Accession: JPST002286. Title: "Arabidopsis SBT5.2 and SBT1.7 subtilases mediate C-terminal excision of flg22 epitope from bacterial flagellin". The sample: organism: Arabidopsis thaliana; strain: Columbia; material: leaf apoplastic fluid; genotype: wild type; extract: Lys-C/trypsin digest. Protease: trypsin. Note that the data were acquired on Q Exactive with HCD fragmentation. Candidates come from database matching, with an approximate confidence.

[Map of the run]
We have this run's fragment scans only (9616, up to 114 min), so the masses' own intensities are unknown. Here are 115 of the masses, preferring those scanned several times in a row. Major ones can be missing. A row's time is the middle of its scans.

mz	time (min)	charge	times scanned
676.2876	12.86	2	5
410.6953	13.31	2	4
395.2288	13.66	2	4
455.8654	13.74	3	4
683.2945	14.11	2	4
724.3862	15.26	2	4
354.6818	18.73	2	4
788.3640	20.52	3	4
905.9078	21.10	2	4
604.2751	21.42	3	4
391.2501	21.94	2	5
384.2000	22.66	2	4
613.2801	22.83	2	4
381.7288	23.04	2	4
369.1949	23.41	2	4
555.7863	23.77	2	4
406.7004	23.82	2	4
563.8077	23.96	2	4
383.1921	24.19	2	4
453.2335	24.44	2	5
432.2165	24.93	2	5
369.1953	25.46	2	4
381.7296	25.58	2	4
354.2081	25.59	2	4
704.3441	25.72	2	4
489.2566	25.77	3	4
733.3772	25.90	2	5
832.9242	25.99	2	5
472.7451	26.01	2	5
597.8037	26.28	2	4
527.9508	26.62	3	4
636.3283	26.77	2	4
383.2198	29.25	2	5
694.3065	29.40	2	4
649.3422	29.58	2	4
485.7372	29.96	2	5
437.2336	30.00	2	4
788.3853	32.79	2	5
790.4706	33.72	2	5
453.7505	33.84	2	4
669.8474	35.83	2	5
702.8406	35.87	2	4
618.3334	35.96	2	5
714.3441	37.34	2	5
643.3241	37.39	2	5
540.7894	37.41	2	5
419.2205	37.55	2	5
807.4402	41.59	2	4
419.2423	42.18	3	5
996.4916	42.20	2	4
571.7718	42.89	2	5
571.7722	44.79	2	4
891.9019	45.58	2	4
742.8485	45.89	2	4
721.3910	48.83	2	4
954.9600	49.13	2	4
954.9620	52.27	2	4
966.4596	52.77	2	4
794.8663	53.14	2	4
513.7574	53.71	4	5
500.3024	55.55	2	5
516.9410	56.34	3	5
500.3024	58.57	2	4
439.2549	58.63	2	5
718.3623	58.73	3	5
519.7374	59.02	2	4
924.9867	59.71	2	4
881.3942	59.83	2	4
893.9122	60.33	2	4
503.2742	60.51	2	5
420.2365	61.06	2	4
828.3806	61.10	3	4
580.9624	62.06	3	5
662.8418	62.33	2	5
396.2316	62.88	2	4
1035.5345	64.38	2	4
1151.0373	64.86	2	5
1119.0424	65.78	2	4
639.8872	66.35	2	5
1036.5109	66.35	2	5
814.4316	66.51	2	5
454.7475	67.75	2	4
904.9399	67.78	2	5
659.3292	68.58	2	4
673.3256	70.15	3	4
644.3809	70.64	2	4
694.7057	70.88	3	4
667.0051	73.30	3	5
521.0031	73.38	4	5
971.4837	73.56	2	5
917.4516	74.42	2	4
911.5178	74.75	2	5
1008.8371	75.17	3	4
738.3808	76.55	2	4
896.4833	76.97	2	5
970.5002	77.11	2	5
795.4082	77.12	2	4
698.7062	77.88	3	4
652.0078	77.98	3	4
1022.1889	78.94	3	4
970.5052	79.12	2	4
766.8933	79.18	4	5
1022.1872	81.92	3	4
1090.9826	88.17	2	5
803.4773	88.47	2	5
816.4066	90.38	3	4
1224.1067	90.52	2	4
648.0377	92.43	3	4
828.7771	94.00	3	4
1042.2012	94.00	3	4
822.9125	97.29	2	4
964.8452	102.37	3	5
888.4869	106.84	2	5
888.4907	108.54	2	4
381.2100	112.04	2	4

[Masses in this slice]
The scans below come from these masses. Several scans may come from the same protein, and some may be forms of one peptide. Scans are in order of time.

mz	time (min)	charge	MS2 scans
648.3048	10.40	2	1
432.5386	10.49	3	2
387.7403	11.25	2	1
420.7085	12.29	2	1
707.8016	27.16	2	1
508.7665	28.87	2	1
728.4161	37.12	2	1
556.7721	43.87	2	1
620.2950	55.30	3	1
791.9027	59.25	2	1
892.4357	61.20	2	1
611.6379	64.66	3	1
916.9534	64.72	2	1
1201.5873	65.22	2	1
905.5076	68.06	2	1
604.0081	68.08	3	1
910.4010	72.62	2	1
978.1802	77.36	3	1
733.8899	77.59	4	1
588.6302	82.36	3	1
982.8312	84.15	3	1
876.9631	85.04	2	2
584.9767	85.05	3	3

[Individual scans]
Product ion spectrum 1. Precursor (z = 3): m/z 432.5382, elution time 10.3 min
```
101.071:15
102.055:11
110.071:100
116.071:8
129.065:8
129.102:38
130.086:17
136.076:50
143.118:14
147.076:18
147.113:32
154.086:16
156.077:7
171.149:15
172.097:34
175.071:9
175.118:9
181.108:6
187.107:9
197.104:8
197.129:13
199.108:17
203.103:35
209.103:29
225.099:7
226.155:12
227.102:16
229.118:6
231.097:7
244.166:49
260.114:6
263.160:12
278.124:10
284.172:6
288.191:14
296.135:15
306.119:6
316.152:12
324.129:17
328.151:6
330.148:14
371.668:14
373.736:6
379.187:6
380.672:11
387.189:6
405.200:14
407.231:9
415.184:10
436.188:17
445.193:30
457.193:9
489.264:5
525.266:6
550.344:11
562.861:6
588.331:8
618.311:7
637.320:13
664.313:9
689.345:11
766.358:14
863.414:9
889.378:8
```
Peaks accounted for: 147.113 [y1]; 244.166 [y2]; 407.231 [y3]; 637.320 [y5]; 766.358 [y6]; 863.414 [y7]; 209.103 [b2]; 296.135 [b3]; 330.148 [b6^2+]; 380.672 [b7^2+]; 889.378 [b8]; 445.193 [b8^2+]; 129.102 [y1-H2O]; 130.086 [y1-NH3]; 226.155 [y2-H2O]; 278.124 [b3-H2O]; 415.184 [b4-H2O]; 371.668 [b7-H2O^2+]; 436.188 [b8-H2O^2+]; 181.108 [a2]; 197.104 [internal-SH-CO]; 199.108 [internal-PE-CO]; 203.103 [internal-ET-CO]; 225.099 [internal-SH]; 227.102 [internal-PE]; 231.097 [internal-ET]; 328.151 [internal-PET]; 457.193 [internal-PETE]; 102.055 [immonium E]; 110.071 [immonium H]; 136.076 [immonium Y]
Rank 1: HASHPETEYPK
Probability correct: 0.99
Other possibilities: none

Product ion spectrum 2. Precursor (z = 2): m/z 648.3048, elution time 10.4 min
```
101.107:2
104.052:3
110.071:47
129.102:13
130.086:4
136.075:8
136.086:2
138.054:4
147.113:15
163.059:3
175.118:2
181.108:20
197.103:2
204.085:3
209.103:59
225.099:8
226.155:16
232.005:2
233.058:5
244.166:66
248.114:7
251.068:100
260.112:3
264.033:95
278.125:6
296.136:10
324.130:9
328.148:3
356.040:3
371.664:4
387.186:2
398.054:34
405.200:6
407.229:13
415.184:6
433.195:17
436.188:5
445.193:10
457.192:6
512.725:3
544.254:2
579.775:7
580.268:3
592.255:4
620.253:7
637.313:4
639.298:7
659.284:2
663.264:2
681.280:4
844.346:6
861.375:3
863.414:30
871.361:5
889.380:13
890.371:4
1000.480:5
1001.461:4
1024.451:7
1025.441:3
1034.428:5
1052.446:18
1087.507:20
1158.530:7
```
Same neutral mass as scan 1, at another charge and at about the same time. Recurring here: scan 1's b3, b8, b8^2+, y1, y2, y3, y5 and y7.
Peaks accounted for: 147.113 [y1]; 244.166 [y2]; 407.229 [y3]; 637.313 [y5]; 863.414 [y7]; 1000.480 [y8]; 1087.507 [y9]; 544.254 [y9^2+]; 1158.530 [y10]; 579.775 [y10^2+]; 209.103 [b2]; 296.136 [b3]; 433.195 [b4]; 659.284 [b6]; 889.380 [b8]; 445.193 [b8^2+]; 1052.446 [b9]; 129.102 [y1-H2O]; 130.086 [y1-NH3]; 226.155 [y2-H2O]; 278.125 [b3-H2O]; 415.184 [b4-H2O]; 371.664 [b7-H2O^2+]; 871.361 [b8-H2O]; 436.188 [b8-H2O^2+]; 1034.428 [b9-H2O]; 181.108 [a2]; 405.200 [a4]; 1024.451 [a9]; 639.298 [precursor-H2O^2+]; 197.103 [internal-SH-CO]; 225.099 [internal-SH]; 328.148 [internal-PET]; 457.192 [internal-PETE]; 620.253 [internal-PETEY]; 101.107 [immonium K]; 110.071 [immonium H]; 136.075 [immonium Y]
Rank 1: HASHPETEYPK
Probability correct: 0.99
Other possibilities: none

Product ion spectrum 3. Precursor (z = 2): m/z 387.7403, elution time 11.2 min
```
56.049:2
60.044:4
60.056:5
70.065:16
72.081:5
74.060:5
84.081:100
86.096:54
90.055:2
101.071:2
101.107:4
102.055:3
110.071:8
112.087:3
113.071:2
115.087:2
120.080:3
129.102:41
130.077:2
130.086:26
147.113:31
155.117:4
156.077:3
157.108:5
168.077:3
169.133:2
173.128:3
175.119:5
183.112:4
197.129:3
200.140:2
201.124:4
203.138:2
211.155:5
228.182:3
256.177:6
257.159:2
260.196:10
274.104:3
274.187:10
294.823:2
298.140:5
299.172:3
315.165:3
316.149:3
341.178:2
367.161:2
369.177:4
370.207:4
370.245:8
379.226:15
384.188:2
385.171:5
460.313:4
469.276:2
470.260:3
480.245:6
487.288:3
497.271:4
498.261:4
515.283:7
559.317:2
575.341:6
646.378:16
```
Peaks accounted for: 147.113 [y1]; 260.196 [y2]; 460.313 [y4]; 575.341 [y5]; 646.378 [y6]; 200.140 [b2]; 315.165 [b3]; 515.283 [b5]; 129.102 [y1-H2O]; 130.086 [y1-NH3]; 183.112 [b2-NH3]; 298.140 [b3-NH3]; 384.188 [b4-H2O]; 385.171 [b4-NH3]; 497.271 [b5-H2O]; 498.261 [b5-NH3]; 101.107 [a1]; 487.288 [a5]; 379.226 [precursor-NH3^2+]; 274.104 [internal-ADS]; 316.149 [internal-DSI]; 60.044 [immonium S]; 84.081 [immonium K-NH3]; 86.096 [immonium L/I]
Rank 1: KADSIIK
Probability correct: 0.98
Other possibilities: none

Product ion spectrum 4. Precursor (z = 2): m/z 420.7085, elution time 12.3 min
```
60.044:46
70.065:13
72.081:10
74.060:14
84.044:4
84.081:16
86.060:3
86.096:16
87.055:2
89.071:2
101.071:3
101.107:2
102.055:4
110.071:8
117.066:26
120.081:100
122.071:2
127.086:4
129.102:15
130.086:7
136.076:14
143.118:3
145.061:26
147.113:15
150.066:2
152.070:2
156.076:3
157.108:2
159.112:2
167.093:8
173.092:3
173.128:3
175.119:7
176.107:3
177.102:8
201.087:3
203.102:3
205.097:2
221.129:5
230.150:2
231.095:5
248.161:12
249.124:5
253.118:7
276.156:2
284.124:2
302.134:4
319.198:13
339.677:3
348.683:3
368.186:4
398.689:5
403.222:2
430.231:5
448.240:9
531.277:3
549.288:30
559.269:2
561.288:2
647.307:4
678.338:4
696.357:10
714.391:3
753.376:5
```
Peaks accounted for: 147.113 [y1]; 248.161 [y2]; 319.198 [y3]; 448.240 [y4]; 549.288 [y5]; 696.357 [y6]; 348.683 [y6^2+]; 753.376 [y7]; 145.061 [b2]; 129.102 [y1-H2O]; 130.086 [y1-NH3]; 230.150 [y2-H2O]; 430.231 [y4-H2O]; 531.277 [y5-H2O]; 339.677 [y6-H2O^2+]; 368.186 [y7-H2O^2+]; 60.044 [a1]; 117.066 [a2]; 173.092 [internal-AT]; 177.102 [internal-GF-CO]; 201.087 [internal-EA]; 203.102 [internal-TE-CO]; 205.097 [internal-GF]; 221.129 [internal-FT-CO]; 231.095 [internal-TE]; 249.124 [internal-FT]; 284.124 [internal-TEA-H2O]; 302.134 [internal-TEA]; 74.060 [immonium T]; 84.044 [immonium E-H2O]; 84.081 [immonium K-NH3]; 101.107 [immonium K]; 102.055 [immonium E]; 120.081 [immonium F]
Rank 1: SGFTEATK
Probability correct: 0.99
Other possibilities: none

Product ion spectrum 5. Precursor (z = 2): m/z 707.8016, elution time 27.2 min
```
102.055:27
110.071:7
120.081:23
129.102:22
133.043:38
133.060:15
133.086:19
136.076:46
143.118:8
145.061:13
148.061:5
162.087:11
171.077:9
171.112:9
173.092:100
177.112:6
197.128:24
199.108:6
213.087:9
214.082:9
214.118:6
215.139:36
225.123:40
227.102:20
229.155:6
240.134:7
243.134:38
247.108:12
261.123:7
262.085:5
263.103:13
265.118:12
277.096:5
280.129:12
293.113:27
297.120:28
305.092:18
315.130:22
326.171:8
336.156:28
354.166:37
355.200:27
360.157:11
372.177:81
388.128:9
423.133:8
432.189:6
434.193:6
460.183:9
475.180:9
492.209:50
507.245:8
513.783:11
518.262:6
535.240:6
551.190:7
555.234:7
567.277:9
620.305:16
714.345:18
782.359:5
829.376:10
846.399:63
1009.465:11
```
Peaks accounted for: 133.060 [y1]; 280.129 [y2]; 492.209 [y4]; 620.305 [y5]; 846.399 [y7]; 1009.465 [y8]; 145.061 [b2]; 305.092 [b3]; 263.103 [y2-NH3]; 475.180 [y4-NH3]; 829.376 [y7-NH3]; 388.128 [b4-H2O]; 551.190 [b5-H2O]; 277.096 [a3]; 355.200 [internal-PEK]; 360.157 [internal-PDF]; 518.262 [internal-YPEK]; 567.277 [internal-PEKPD]; 714.345 [internal-PEKPDF]; 102.055 [immonium E]; 120.081 [immonium F]; 133.043 [immonium C(cam)]; 136.076 [immonium Y]
Rank 1: SGC[Carbamidomethyl]TYPEKPDFN
Probability correct: 0.99
Other possibilities: none

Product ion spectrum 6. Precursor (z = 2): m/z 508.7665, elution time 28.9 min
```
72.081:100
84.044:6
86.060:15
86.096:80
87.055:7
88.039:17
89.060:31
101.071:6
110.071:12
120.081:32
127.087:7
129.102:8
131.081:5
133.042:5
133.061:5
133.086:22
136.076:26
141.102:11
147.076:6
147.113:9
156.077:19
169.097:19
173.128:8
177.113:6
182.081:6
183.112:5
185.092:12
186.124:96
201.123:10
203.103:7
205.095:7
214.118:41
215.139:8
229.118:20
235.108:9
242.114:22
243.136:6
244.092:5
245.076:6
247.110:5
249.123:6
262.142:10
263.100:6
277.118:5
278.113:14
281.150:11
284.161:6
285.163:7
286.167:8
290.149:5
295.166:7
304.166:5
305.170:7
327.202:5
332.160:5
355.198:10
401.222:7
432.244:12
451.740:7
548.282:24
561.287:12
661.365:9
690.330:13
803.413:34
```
Peaks accounted for: 147.113 [y1]; 262.142 [y2]; 432.244 [y4]; 561.287 [y5]; 281.150 [y5^2+]; 690.330 [y6]; 803.413 [y7]; 451.740 [y8^2+]; 214.118 [b2]; 327.202 [b3]; 129.102 [y1-H2O]; 87.055 [a1]; 186.124 [a2]; 201.123 [internal-LD-CO]; 215.139 [internal-LE-CO]; 229.118 [internal-LD]; 243.136 [internal-LE]; 72.081 [immonium V]; 84.044 [immonium E-H2O]; 86.096 [immonium L/I]; 88.039 [immonium D]
Rank 1: NVLEEGLDK
Probability correct: 0.99
Other possibilities: none

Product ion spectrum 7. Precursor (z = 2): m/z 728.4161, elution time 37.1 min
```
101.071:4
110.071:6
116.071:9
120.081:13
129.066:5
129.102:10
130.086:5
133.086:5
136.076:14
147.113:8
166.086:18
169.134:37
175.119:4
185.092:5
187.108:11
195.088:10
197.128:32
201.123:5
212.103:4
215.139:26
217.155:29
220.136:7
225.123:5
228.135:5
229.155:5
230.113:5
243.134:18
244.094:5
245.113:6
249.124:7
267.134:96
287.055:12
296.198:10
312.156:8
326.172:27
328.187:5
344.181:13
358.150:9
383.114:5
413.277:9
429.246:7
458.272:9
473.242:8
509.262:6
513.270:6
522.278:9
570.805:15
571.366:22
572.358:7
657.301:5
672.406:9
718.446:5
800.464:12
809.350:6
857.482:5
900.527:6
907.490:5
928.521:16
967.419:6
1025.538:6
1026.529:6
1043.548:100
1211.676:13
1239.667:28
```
Peaks accounted for: 217.155 [y2]; 413.277 [y4]; 458.272 [b4]; 672.406 [b6]; 800.464 [b7]; 857.482 [b8]; 429.246 [b8^2+]; 928.521 [b9]; 1043.548 [b10]; 522.278 [b10^2+]; 570.805 [b11^2+]; 1239.667 [b12]; 1025.538 [b10-H2O]; 1026.529 [b10-NH3]; 513.270 [b10-H2O^2+]; 900.527 [a9]; 1211.676 [a12]; 244.094 [internal-GAD]; 296.198 [internal-PVV]; 312.156 [internal-DPV]; 101.071 [immonium Q]
Rank 1: RTTVITQGADPVVV
Probability correct: 0.99
Other possibilities: none

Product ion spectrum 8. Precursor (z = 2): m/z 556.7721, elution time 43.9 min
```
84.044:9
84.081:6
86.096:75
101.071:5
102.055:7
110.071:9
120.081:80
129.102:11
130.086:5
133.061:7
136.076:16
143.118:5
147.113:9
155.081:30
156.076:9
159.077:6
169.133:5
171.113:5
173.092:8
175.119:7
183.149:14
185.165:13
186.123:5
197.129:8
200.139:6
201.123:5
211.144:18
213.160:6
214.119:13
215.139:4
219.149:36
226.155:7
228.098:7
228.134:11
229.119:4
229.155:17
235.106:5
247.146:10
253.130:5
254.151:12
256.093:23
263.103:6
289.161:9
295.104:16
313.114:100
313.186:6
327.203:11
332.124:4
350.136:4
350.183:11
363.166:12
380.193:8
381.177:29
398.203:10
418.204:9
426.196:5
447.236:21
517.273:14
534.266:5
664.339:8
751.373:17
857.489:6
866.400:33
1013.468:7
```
Peaks accounted for: 175.119 [y1]; 289.161 [y3]; 418.204 [y4]; 517.273 [y5]; 664.339 [y6]; 751.373 [y7]; 866.400 [y8]; 1013.468 [y9]; 247.146 [b2]; 219.149 [a2]; 332.124 [internal-FDS-H2O]; 350.136 [internal-FDS]; 84.044 [immonium E-H2O]; 102.055 [immonium E]; 120.081 [immonium F]
Rank 1: VFDSFVEGGR
Probability correct: 0.99
Other possibilities: none

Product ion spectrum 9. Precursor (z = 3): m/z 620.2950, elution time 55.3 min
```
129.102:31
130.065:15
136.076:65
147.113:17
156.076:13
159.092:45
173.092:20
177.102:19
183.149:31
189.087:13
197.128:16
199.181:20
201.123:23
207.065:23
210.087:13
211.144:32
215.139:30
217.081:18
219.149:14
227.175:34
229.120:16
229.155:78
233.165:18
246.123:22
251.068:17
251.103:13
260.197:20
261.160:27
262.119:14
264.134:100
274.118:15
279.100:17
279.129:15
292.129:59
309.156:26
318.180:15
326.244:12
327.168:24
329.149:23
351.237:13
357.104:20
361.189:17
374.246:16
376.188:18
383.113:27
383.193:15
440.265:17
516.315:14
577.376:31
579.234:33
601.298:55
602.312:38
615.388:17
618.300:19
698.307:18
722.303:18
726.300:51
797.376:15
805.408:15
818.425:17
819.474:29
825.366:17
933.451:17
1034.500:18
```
Peaks accounted for: 147.113 [y1]; 260.197 [y2]; 818.425 [y7]; 933.451 [y8]; 1034.500 [y9]; 579.234 [b4]; 726.300 [b5]; 825.366 [b6]; 129.102 [y1-H2O]; 698.307 [a5]; 797.376 [a6]
Rank 1: RDC[Carbamidomethyl]FFVTDDSLDQLK
Probability correct: 0.90
Other possibilities: none

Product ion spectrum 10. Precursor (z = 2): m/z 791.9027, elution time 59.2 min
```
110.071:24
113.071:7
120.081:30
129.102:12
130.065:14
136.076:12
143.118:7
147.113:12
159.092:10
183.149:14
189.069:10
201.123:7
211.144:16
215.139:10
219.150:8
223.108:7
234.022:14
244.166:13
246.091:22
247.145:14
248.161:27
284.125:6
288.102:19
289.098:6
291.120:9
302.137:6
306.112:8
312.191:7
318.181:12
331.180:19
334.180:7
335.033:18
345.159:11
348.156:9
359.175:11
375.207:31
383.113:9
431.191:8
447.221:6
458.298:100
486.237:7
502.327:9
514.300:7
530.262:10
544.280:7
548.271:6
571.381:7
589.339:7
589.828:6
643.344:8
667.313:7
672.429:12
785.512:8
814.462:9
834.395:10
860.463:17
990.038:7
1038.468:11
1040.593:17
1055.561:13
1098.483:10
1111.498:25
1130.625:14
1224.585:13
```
Peaks accounted for: 147.113 [y1]; 248.161 [y2]; 458.298 [y4]; 571.381 [y5]; 672.429 [y6]; 785.512 [y7]; 1130.625 [y10]; 306.112 [b3]; 129.102 [y1-H2O]; 288.102 [b3-H2O]; 312.191 [internal-TIP]; 120.081 [immonium F]
Rank 1: SSMFGC[Carbamidomethyl]QLTIPITK
Probability correct: 0.99
Other possibilities: none

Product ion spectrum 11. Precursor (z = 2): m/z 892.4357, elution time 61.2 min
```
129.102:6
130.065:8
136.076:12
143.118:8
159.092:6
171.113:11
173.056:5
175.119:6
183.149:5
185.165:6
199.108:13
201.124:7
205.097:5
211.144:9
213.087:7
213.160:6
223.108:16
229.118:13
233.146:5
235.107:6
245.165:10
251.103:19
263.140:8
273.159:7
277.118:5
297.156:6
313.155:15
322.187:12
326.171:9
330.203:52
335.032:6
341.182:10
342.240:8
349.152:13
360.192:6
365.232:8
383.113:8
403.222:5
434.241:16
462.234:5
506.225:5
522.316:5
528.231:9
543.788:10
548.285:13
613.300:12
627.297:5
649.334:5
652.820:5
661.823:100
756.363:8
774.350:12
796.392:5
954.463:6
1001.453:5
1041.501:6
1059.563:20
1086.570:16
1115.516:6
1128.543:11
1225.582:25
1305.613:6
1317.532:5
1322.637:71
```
Peaks accounted for: 175.119 [y1]; 322.187 [y2]; 548.285 [y4]; 649.334 [y5]; 796.392 [y6]; 954.463 [y8]; 1041.501 [y9]; 1128.543 [y10]; 1225.582 [y11]; 613.300 [y11^2+]; 1322.637 [y12]; 661.823 [y12^2+]; 171.113 [b2]; 462.234 [b5]; 1305.613 [y12-NH3]; 652.820 [y12-H2O^2+]; 297.156 [b4-H2O]; 143.118 [a2]; 434.241 [a5]; 199.108 [internal-TP]; 201.124 [internal-IS]; 205.097 [internal-GF]; 277.118 [internal-EF]
Rank 1: GISGFPPSSGTFTPEFR
Probability correct: 0.99
Other possibilities: none

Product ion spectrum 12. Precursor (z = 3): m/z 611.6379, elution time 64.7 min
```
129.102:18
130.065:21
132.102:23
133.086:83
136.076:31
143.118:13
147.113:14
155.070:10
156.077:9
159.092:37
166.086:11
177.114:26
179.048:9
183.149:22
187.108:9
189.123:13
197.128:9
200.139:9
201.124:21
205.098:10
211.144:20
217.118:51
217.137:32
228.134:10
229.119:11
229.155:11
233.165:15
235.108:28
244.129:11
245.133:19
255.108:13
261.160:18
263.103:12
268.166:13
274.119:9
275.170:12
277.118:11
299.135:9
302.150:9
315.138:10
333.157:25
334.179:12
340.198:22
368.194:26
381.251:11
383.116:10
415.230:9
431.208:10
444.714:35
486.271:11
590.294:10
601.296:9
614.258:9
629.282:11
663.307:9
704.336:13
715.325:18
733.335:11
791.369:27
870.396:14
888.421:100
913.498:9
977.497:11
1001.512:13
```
Peaks accounted for: 147.113 [y1]; 275.170 [y3]; 590.294 [y5]; 704.336 [y6]; 791.369 [y7]; 888.421 [y8]; 444.714 [y8^2+]; 1001.512 [y9]; 245.133 [b2]; 431.208 [b3]; 733.335 [b6]; 129.102 [y1-H2O]; 187.108 [y2-NH3]; 715.325 [b6-H2O]; 217.137 [a2]; 299.135 [internal-PSN]; 614.258 [internal-PSNWE]; 159.092 [immonium W]
Rank 1: MIWSQSVLPSNWEAGK
Probability correct: 0.99
Other possibilities: none

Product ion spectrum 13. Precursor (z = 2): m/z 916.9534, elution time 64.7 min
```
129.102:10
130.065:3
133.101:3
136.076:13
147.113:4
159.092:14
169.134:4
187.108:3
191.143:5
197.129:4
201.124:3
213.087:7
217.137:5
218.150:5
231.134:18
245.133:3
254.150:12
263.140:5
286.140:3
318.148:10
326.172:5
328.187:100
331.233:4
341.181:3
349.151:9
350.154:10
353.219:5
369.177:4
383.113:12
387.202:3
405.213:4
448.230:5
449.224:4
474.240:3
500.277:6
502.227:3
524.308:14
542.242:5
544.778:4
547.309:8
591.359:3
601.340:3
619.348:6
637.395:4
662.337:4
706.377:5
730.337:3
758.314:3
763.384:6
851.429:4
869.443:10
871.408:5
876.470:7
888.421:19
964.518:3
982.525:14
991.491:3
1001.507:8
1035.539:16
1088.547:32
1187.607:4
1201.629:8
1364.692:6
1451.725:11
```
Same neutral mass as scan 12, at another charge and at about the same time. The peaks in common include that scan's b2, y1, y8 and y9.
Peaks accounted for: 147.113 [y1]; 888.421 [y8]; 1001.507 [y9]; 1187.607 [y11]; 851.429 [y15^2+]; 245.133 [b2]; 129.102 [y1-H2O]; 187.108 [y2-NH3]; 217.137 [a2]; 159.092 [immonium W]
Rank 1: MIWSQSVLPSNWEAGK
Probability correct: 0.90
Other possibilities: none

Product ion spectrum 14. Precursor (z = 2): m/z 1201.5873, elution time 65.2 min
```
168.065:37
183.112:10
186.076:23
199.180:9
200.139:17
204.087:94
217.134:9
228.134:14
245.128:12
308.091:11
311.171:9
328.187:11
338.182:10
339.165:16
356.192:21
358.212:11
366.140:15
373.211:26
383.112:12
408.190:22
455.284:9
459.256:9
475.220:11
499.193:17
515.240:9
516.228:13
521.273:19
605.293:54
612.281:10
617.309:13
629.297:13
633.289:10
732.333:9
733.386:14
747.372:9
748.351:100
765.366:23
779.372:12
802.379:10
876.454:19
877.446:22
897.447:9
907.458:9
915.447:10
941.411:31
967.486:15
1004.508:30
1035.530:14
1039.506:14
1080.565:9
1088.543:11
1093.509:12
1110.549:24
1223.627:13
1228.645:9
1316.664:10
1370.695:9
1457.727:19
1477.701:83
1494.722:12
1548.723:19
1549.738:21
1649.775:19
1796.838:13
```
Peaks accounted for: 338.182 [y2]; 765.366 [y6]; 1093.509 [y9]; 1477.701 [y13]; 1548.723 [y14]; 1649.775 [y15]; 1796.838 [y16]; 748.351 [y6-NH3]; 475.220 [b4-H2O]; 907.458 [b8-H2O]; 1004.508 [b9-H2O]; 1549.738 [y14 M+1]
Rank 1: LDYTLFTAPSTVVNDGQNQYR
Probability correct: 0.90
Other possibilities: none

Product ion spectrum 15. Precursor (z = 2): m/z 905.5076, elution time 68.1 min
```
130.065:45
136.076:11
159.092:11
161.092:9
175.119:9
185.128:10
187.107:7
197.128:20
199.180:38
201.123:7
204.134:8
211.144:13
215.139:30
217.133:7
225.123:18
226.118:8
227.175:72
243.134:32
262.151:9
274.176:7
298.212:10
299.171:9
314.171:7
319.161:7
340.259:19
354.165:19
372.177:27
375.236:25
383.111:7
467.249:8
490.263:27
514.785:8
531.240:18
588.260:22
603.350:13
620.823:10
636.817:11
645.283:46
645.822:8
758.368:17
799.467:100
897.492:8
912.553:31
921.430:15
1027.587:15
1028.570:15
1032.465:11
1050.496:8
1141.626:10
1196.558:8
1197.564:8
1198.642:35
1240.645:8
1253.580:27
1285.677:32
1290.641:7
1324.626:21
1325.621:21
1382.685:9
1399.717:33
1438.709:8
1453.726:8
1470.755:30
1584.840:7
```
Peaks accounted for: 175.119 [y1]; 262.151 [y2]; 375.236 [y3]; 490.263 [y4]; 603.350 [y5]; 799.467 [y7]; 912.553 [y8]; 1027.587 [y9]; 1141.626 [y10]; 1198.642 [y11]; 1285.677 [y12]; 1399.717 [y13]; 1470.755 [y14]; 227.175 [b2]; 340.259 [b3]; 1382.685 [y13-NH3]; 1453.726 [y14-NH3]; 199.180 [a2]; 185.128 [internal-IA]; 197.128 [internal-PV]; 201.123 [internal-LS]; 211.144 [internal-LP]; 298.212 [internal-LIA]; 299.171 [internal-IAN]
Rank 1: LLIANSGNDLPVIDLSR
Probability correct: 0.99
Other possibilities: none
Another precursor seems to contribute: ELELAGFQYLGGPDDGK, charge 2, m/z 904.94; its peaks: 204.134 [y2]; 243.134 [b2]; 319.161 [y3]; 372.177 [b3]; 531.240 [y5]; 588.260 [y6]; 645.283 [y7]; 758.368 [y8]; 921.430 [y9]; 1196.558 [y11]; 1253.580 [y12]; 1324.626 [y13]

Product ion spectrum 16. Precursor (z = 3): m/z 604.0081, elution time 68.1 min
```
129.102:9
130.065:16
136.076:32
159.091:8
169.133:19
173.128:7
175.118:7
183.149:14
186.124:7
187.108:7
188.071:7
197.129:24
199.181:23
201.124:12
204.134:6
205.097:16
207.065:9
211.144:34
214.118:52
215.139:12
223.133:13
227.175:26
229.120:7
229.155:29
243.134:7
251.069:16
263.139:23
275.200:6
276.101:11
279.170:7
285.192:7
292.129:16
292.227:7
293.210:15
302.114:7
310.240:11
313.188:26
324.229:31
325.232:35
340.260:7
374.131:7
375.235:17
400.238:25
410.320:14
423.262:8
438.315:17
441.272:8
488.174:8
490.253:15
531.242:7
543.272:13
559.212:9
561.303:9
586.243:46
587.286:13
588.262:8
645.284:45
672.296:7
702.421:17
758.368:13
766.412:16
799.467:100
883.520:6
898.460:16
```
The same neutral mass as scan 15, in a different charge state and at about the same time. Recurring here: scan 15's b2, b3, y1, y3, y4 and y7.
Peaks accounted for: 175.118 [y1]; 375.235 [y3]; 490.253 [y4]; 702.421 [y6]; 799.467 [y7]; 400.238 [y7^2+]; 227.175 [b2]; 340.260 [b3]; 898.460 [b9]; 766.412 [b8-NH3]; 199.181 [a2]; 374.131 [internal-SGND]; 441.272 [internal-VIDL]
Rank 1: LLIANSGNDLPVIDLSR
Probability correct: 0.99
Other possibilities: none
Another precursor seems to contribute: ELELAGFQYLGGPDDGK, charge 3, m/z 603.63; its peaks: 204.134 [y2]; 243.134 [b2]; 531.242 [y5]; 588.262 [y6]; 645.284 [y7]; 758.368 [y8]

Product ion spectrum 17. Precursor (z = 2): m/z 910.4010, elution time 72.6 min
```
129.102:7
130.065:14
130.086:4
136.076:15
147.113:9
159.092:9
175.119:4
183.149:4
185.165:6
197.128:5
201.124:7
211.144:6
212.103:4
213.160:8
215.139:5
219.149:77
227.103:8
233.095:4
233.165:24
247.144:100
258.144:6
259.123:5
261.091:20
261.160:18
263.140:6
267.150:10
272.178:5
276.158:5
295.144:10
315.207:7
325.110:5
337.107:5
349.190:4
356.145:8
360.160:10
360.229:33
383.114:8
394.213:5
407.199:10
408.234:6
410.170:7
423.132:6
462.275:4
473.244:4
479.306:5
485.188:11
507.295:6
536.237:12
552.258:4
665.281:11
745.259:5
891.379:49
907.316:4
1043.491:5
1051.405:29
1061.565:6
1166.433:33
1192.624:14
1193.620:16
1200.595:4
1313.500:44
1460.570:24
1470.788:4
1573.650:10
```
Peaks accounted for: 147.113 [y1]; 276.158 [y2]; 407.199 [y3]; 536.237 [y4]; 665.281 [y5]; 891.379 [y7]; 1051.405 [y8]; 1166.433 [y9]; 1313.500 [y10]; 1460.570 [y11]; 1573.650 [y12]; 247.144 [b2]; 360.229 [b3]; 507.295 [b4]; 129.102 [y1-H2O]; 130.086 [y1-NH3]; 258.144 [y2-H2O]; 219.149 [a2]; 185.165 [internal-VL-CO]; 213.160 [internal-VL]; 227.103 [internal-PE]; 233.095 [internal-EM-CO]; 233.165 [internal-LF-CO]; 261.091 [internal-EM]; 261.160 [internal-LF]; 267.150 [internal-FF-CO]; 295.144 [internal-FF]; 356.145 [internal-PEE]; 410.170 [internal-FFD]; 423.132 [internal-FDC[Carbamidomethyl]]; 485.188 [internal-PEEE]
Rank 1: FVLFFDC[Carbamidomethyl]PEEEMEK
Probability correct: 0.99
Other possibilities: none

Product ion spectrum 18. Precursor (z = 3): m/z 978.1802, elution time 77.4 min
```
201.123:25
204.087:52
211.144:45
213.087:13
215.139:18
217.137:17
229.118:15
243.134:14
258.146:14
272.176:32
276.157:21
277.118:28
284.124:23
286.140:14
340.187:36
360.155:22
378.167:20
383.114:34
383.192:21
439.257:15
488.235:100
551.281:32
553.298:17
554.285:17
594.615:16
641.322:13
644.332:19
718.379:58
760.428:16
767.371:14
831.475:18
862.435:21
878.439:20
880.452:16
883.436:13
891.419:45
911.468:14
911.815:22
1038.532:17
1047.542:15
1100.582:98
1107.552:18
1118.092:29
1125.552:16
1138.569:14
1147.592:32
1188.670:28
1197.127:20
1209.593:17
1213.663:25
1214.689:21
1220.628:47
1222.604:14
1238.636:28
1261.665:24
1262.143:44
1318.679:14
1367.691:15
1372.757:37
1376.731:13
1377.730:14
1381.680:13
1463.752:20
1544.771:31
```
Peaks accounted for: 276.157 [y2]; 488.235 [y4]; 644.332 [y6]; 862.435 [y8]; 1544.771 [y15]; 1147.592 [y22^2+]; 1197.127 [y23^2+]; 1261.665 [y24^2+]; 201.123 [b2]; 258.146 [y2-H2O]; 883.436 [y17-NH3^2+]; 1138.569 [y22-H2O^2+]; 286.140 [internal-VDA]; 340.187 [internal-PIE]; 439.257 [internal-PIEV]; 554.285 [internal-PIEVD]
Rank 1: ISPIEVDAVLLTHPDVSQGVAFGVPDEK
Probability correct: 0.90
Other possibilities: none

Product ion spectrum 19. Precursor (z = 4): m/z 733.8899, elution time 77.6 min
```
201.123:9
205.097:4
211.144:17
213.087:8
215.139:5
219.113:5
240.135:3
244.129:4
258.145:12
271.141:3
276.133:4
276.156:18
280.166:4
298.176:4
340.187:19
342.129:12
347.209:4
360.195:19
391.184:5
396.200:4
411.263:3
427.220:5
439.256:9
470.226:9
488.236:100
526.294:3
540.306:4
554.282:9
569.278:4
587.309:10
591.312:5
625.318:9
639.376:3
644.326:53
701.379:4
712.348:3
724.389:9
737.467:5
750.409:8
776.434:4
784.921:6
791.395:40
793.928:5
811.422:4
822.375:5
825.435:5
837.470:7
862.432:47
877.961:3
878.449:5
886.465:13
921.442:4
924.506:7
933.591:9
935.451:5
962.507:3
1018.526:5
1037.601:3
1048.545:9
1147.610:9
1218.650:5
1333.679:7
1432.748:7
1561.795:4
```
Same neutral mass as scan 18, at another charge and at about the same time. Recurring here: scan 18's b2, y2, y4, y6 and y8.
Peaks accounted for: 276.156 [y2]; 391.184 [y3]; 488.236 [y4]; 587.309 [y5]; 644.326 [y6]; 791.395 [y7]; 396.200 [y7^2+]; 862.432 [y8]; 1018.526 [y10]; 201.123 [b2]; 298.176 [b3]; 411.263 [b4]; 540.306 [b5]; 639.376 [b6]; 825.435 [b8]; 924.506 [b9]; 1037.601 [b10]; 258.145 [y2-H2O]; 470.226 [y4-H2O]; 280.166 [b3-H2O]; 205.097 [internal-FG]; 211.144 [internal-PI]; 213.087 [internal-PD]; 215.139 [internal-LT]; 219.113 [internal-AF]; 276.133 [internal-AFG]; 340.187 [internal-PIE]; 342.129 [internal-PDE]; 427.220 [internal-SPIE]; 439.256 [internal-PIEV]; 554.282 [internal-PIEVD]; 625.318 [internal-PIEVDA]
Rank 1: ISPIEVDAVLLTHPDVSQGVAFGVPDEK
Probability correct: 0.99
Other possibilities: none

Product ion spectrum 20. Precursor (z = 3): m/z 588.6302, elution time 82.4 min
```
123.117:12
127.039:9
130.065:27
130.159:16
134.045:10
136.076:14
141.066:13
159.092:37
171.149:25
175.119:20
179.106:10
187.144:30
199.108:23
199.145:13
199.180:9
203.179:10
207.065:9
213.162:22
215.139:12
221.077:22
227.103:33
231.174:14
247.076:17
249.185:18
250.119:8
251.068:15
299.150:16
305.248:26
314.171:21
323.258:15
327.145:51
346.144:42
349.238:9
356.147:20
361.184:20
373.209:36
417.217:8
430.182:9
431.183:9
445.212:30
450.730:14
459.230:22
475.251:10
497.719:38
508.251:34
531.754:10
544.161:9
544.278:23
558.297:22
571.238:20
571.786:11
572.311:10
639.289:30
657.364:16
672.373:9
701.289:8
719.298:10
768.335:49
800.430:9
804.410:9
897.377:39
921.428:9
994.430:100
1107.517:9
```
Peaks accounted for: 175.119 [y1]; 361.184 [y3]; 508.251 [y4]; 639.289 [y5]; 768.335 [y6]; 897.377 [y7]; 994.430 [y8]; 497.719 [y8^2+]; 1107.517 [y9]; 199.145 [b2]; 314.171 [b3]; 445.212 [b4]; 544.278 [b5]; 657.364 [b6]; 171.149 [a2]; 417.217 [a4]; 346.144 [internal-VDM]; 356.147 [internal-PEE]; 459.230 [internal-DMVL]
Rank 1: VVDMVLLPEEMFGER
Probability correct: 0.99
Other possibilities: none

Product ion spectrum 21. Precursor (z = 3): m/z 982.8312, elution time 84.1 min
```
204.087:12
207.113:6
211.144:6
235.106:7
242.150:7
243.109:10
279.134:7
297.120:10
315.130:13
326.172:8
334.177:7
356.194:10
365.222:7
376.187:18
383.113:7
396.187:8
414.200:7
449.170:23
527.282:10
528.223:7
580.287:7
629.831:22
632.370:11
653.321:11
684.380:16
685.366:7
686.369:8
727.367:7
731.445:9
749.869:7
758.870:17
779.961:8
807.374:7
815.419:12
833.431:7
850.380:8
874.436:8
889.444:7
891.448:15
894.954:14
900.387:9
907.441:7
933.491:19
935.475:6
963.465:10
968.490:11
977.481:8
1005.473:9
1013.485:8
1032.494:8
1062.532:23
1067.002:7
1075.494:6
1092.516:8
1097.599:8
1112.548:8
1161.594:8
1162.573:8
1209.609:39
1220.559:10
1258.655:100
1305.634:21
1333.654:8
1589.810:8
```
Peaks accounted for: 632.370 [y6]; 933.491 [y9]; 1062.532 [y10]; 1161.594 [y11]; 1258.655 [y12]; 629.831 [y12^2+]; 686.369 [y13^2+]; 315.130 [b3]; 414.200 [b4]; 527.282 [b5]; 850.380 [b7]; 963.465 [b8]; 1092.516 [b9]; 1220.559 [b10]; 1333.654 [b11]; 297.120 [b3-H2O]; 396.187 [b4-H2O]; 1075.494 [b9-NH3]; 243.109 [internal-GGQ]; 326.172 [internal-PVE]; 356.194 [internal-QLGG]
Rank 1: EGQVLC[Carbamidomethyl]YIEQLGGQIPVESDVSGEIVK
Probability correct: 0.99
Other possibilities: none

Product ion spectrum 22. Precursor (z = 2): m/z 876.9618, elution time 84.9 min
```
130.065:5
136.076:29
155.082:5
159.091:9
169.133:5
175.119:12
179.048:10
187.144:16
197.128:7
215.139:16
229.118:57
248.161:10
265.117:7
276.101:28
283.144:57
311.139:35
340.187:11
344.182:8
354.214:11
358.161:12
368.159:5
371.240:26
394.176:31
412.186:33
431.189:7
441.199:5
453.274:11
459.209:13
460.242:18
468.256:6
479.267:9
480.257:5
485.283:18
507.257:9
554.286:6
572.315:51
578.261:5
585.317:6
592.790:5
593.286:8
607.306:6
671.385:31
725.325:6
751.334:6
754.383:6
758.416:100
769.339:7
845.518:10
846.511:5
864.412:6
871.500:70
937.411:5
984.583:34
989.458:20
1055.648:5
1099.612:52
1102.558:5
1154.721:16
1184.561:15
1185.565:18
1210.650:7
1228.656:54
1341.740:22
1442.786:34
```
Peaks accounted for: 175.119 [y1]; 371.240 [y3]; 485.283 [y4]; 572.315 [y5]; 671.385 [y6]; 758.416 [y7]; 871.500 [y8]; 984.583 [y9]; 1099.612 [y10]; 1228.656 [y11]; 1341.740 [y12]; 1442.786 [y13]; 311.139 [b2]; 412.186 [b3]; 769.339 [b6]; 354.214 [y3-NH3]; 468.256 [y4-NH3]; 1210.650 [y11-H2O]; 394.176 [b3-H2O]; 507.257 [b4-H2O]; 751.334 [b6-H2O]; 864.412 [b7-H2O]; 283.144 [a2]; 169.133 [internal-PV-CO]; 187.144 [internal-TL-CO]; 197.128 [internal-PV]; 215.139 [internal-TL]; 229.118 [internal-DL]; 265.117 [internal-YT]; 344.182 [internal-TLE]; 358.161 [internal-LED]; 459.209 [internal-TLED]; 136.076 [immonium Y]
Rank 1: FYTLEDLLSVSNPVR
Probability correct: 0.99
Other possibilities: none
Another precursor seems to contribute: YPIGVASEGDITELPGFEFFPDTK, charge 3, m/z 877.10; its peaks: 248.161 [y2]; 460.242 [y4]; 607.306 [y5]; 754.383 [y6]; 989.458 [b10]; 1184.561 [y10]

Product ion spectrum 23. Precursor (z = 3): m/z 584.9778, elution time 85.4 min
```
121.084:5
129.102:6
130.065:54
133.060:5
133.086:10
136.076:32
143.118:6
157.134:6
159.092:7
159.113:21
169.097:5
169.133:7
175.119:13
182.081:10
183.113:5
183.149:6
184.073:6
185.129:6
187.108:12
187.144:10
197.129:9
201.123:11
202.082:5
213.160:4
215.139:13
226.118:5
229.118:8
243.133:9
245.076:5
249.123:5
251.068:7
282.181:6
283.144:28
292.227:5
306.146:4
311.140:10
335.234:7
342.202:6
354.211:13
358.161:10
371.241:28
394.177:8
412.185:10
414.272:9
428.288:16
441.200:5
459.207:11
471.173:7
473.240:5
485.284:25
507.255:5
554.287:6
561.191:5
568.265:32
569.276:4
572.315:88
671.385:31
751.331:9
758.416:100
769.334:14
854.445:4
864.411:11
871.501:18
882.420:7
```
The same neutral mass as scan 22, in a different charge state. Recurring here: scan 22's b6, y1, y3, y4, y5, y6, y7 and y8.
Peaks accounted for: 175.119 [y1]; 371.241 [y3]; 485.284 [y4]; 572.315 [y5]; 671.385 [y6]; 758.416 [y7]; 871.501 [y8]; 311.140 [b2]; 412.185 [b3]; 769.334 [b6]; 882.420 [b7]; 354.211 [y3-NH3]; 394.177 [b3-H2O]; 751.331 [b6-H2O]; 864.411 [b7-H2O]; 283.144 [a2]; 159.113 [internal-SV-CO]; 169.097 [internal-SV-H2O]; 169.133 [internal-PV-CO]; 183.113 [internal-LS-H2O]; 184.073 [internal-SN-H2O]; 187.108 [internal-SV]; 187.144 [internal-TL-CO]; 197.129 [internal-PV]; 201.123 [internal-LS]; 202.082 [internal-SN]; 215.139 [internal-TL]; 229.118 [internal-DL]; 243.133 [internal-LE]; 245.076 [internal-ED]; 342.202 [internal-DLL]; 358.161 [internal-LED]; 459.207 [internal-TLED]; 136.076 [immonium Y]
Rank 1: FYTLEDLLSVSNPVR
Probability correct: 0.99
Other possibilities: none

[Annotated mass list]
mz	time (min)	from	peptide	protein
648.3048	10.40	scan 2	HASHPETEYPK	AAE3
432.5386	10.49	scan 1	HASHPETEYPK	AAE3
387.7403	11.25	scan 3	KADSIIK	APG
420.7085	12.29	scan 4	SGFTEATK	APG
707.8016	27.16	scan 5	SGC[Carbamidomethyl]TYPEKPDFN	ADK1 (or a close relative)
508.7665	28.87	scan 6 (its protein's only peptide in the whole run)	NVLEEGLDK	FUC1 (rests on one peptide)
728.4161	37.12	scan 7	RTTVITQGADPVVV	ADK1 (or a close relative)
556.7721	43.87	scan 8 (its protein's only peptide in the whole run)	VFDSFVEGGR	UGT72B1 (rests on one peptide)
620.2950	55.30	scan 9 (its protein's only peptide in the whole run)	RDC[Carbamidomethyl]FFVTDDSLDQLK	F1K23.12 (Q9SHQ0) (rests on one peptide)
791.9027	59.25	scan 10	SSMFGC[Carbamidomethyl]QLTIPITK	hypothetical protein (A0A7G2DV10)
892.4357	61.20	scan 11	GISGFPPSSGTFTPEFR	BG3
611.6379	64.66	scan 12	MIWSQSVLPSNWEAGK	EXLA1
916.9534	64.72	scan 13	MIWSQSVLPSNWEAGK	EXLA1
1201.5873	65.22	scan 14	LDYTLFTAPSTVVNDGQNQYR	BG3
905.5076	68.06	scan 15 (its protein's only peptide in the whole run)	LLIANSGNDLPVIDLSR	At2g17340 (rests on one peptide)
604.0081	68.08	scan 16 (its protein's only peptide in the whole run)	LLIANSGNDLPVIDLSR	At2g17340 (rests on one peptide)
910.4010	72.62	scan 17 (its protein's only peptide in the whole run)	FVLFFDC[Carbamidomethyl]PEEEMEK	UMK3 (rests on one peptide)
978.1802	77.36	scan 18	ISPIEVDAVLLTHPDVSQGVAFGVPDEK	AAE3
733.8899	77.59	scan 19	ISPIEVDAVLLTHPDVSQGVAFGVPDEK	AAE3
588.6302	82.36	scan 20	VVDMVLLPEEMFGER	FLA13
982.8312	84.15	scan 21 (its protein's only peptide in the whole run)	EGQVLC[Carbamidomethyl]YIEQLGGQIPVESDVSGEIVK	BLP1 (rests on one peptide)
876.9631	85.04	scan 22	FYTLEDLLSVSNPVR	FLA13
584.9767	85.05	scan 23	FYTLEDLLSVSNPVR	FLA13

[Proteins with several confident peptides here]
- Scans 1, 2, 18 and 19: 2 peptides of Oxalate--CoA ligase (AAE3, Q9SMT7, Arabidopsis thaliana). These scans cover residues 271-281 and 421-448 of its 514 residues.
- Scans 3 and 4: 2 peptides of GDSL esterase/lipase APG (APG, Q9LU14, Arabidopsis thaliana). These scans cover residues 152-158 and 288-295 of its 353 residues.
- Scans 5 and 7: 2 peptides of Adenosine kinase 1 (ADK1, Q9SF85, Arabidopsis thaliana). These scans cover residues 259-272 and 333-344 of its 344 residues. Each could also come from a close relative.
- Scans 11 and 14: 2 peptides of Probable glucan endo-1,3-beta-glucosidase BG3 (BG3, F4J270, Arabidopsis thaliana). These scans cover residues 164-180 and 216-236 of its 341 residues.
- Scans 20, 22 and 23: 2 peptides of Fasciclin-like arabinogalactan protein 13 (FLA13, Q9FFH6, Arabidopsis thaliana). These scans cover residues 112-126 and 174-188 of its 247 residues.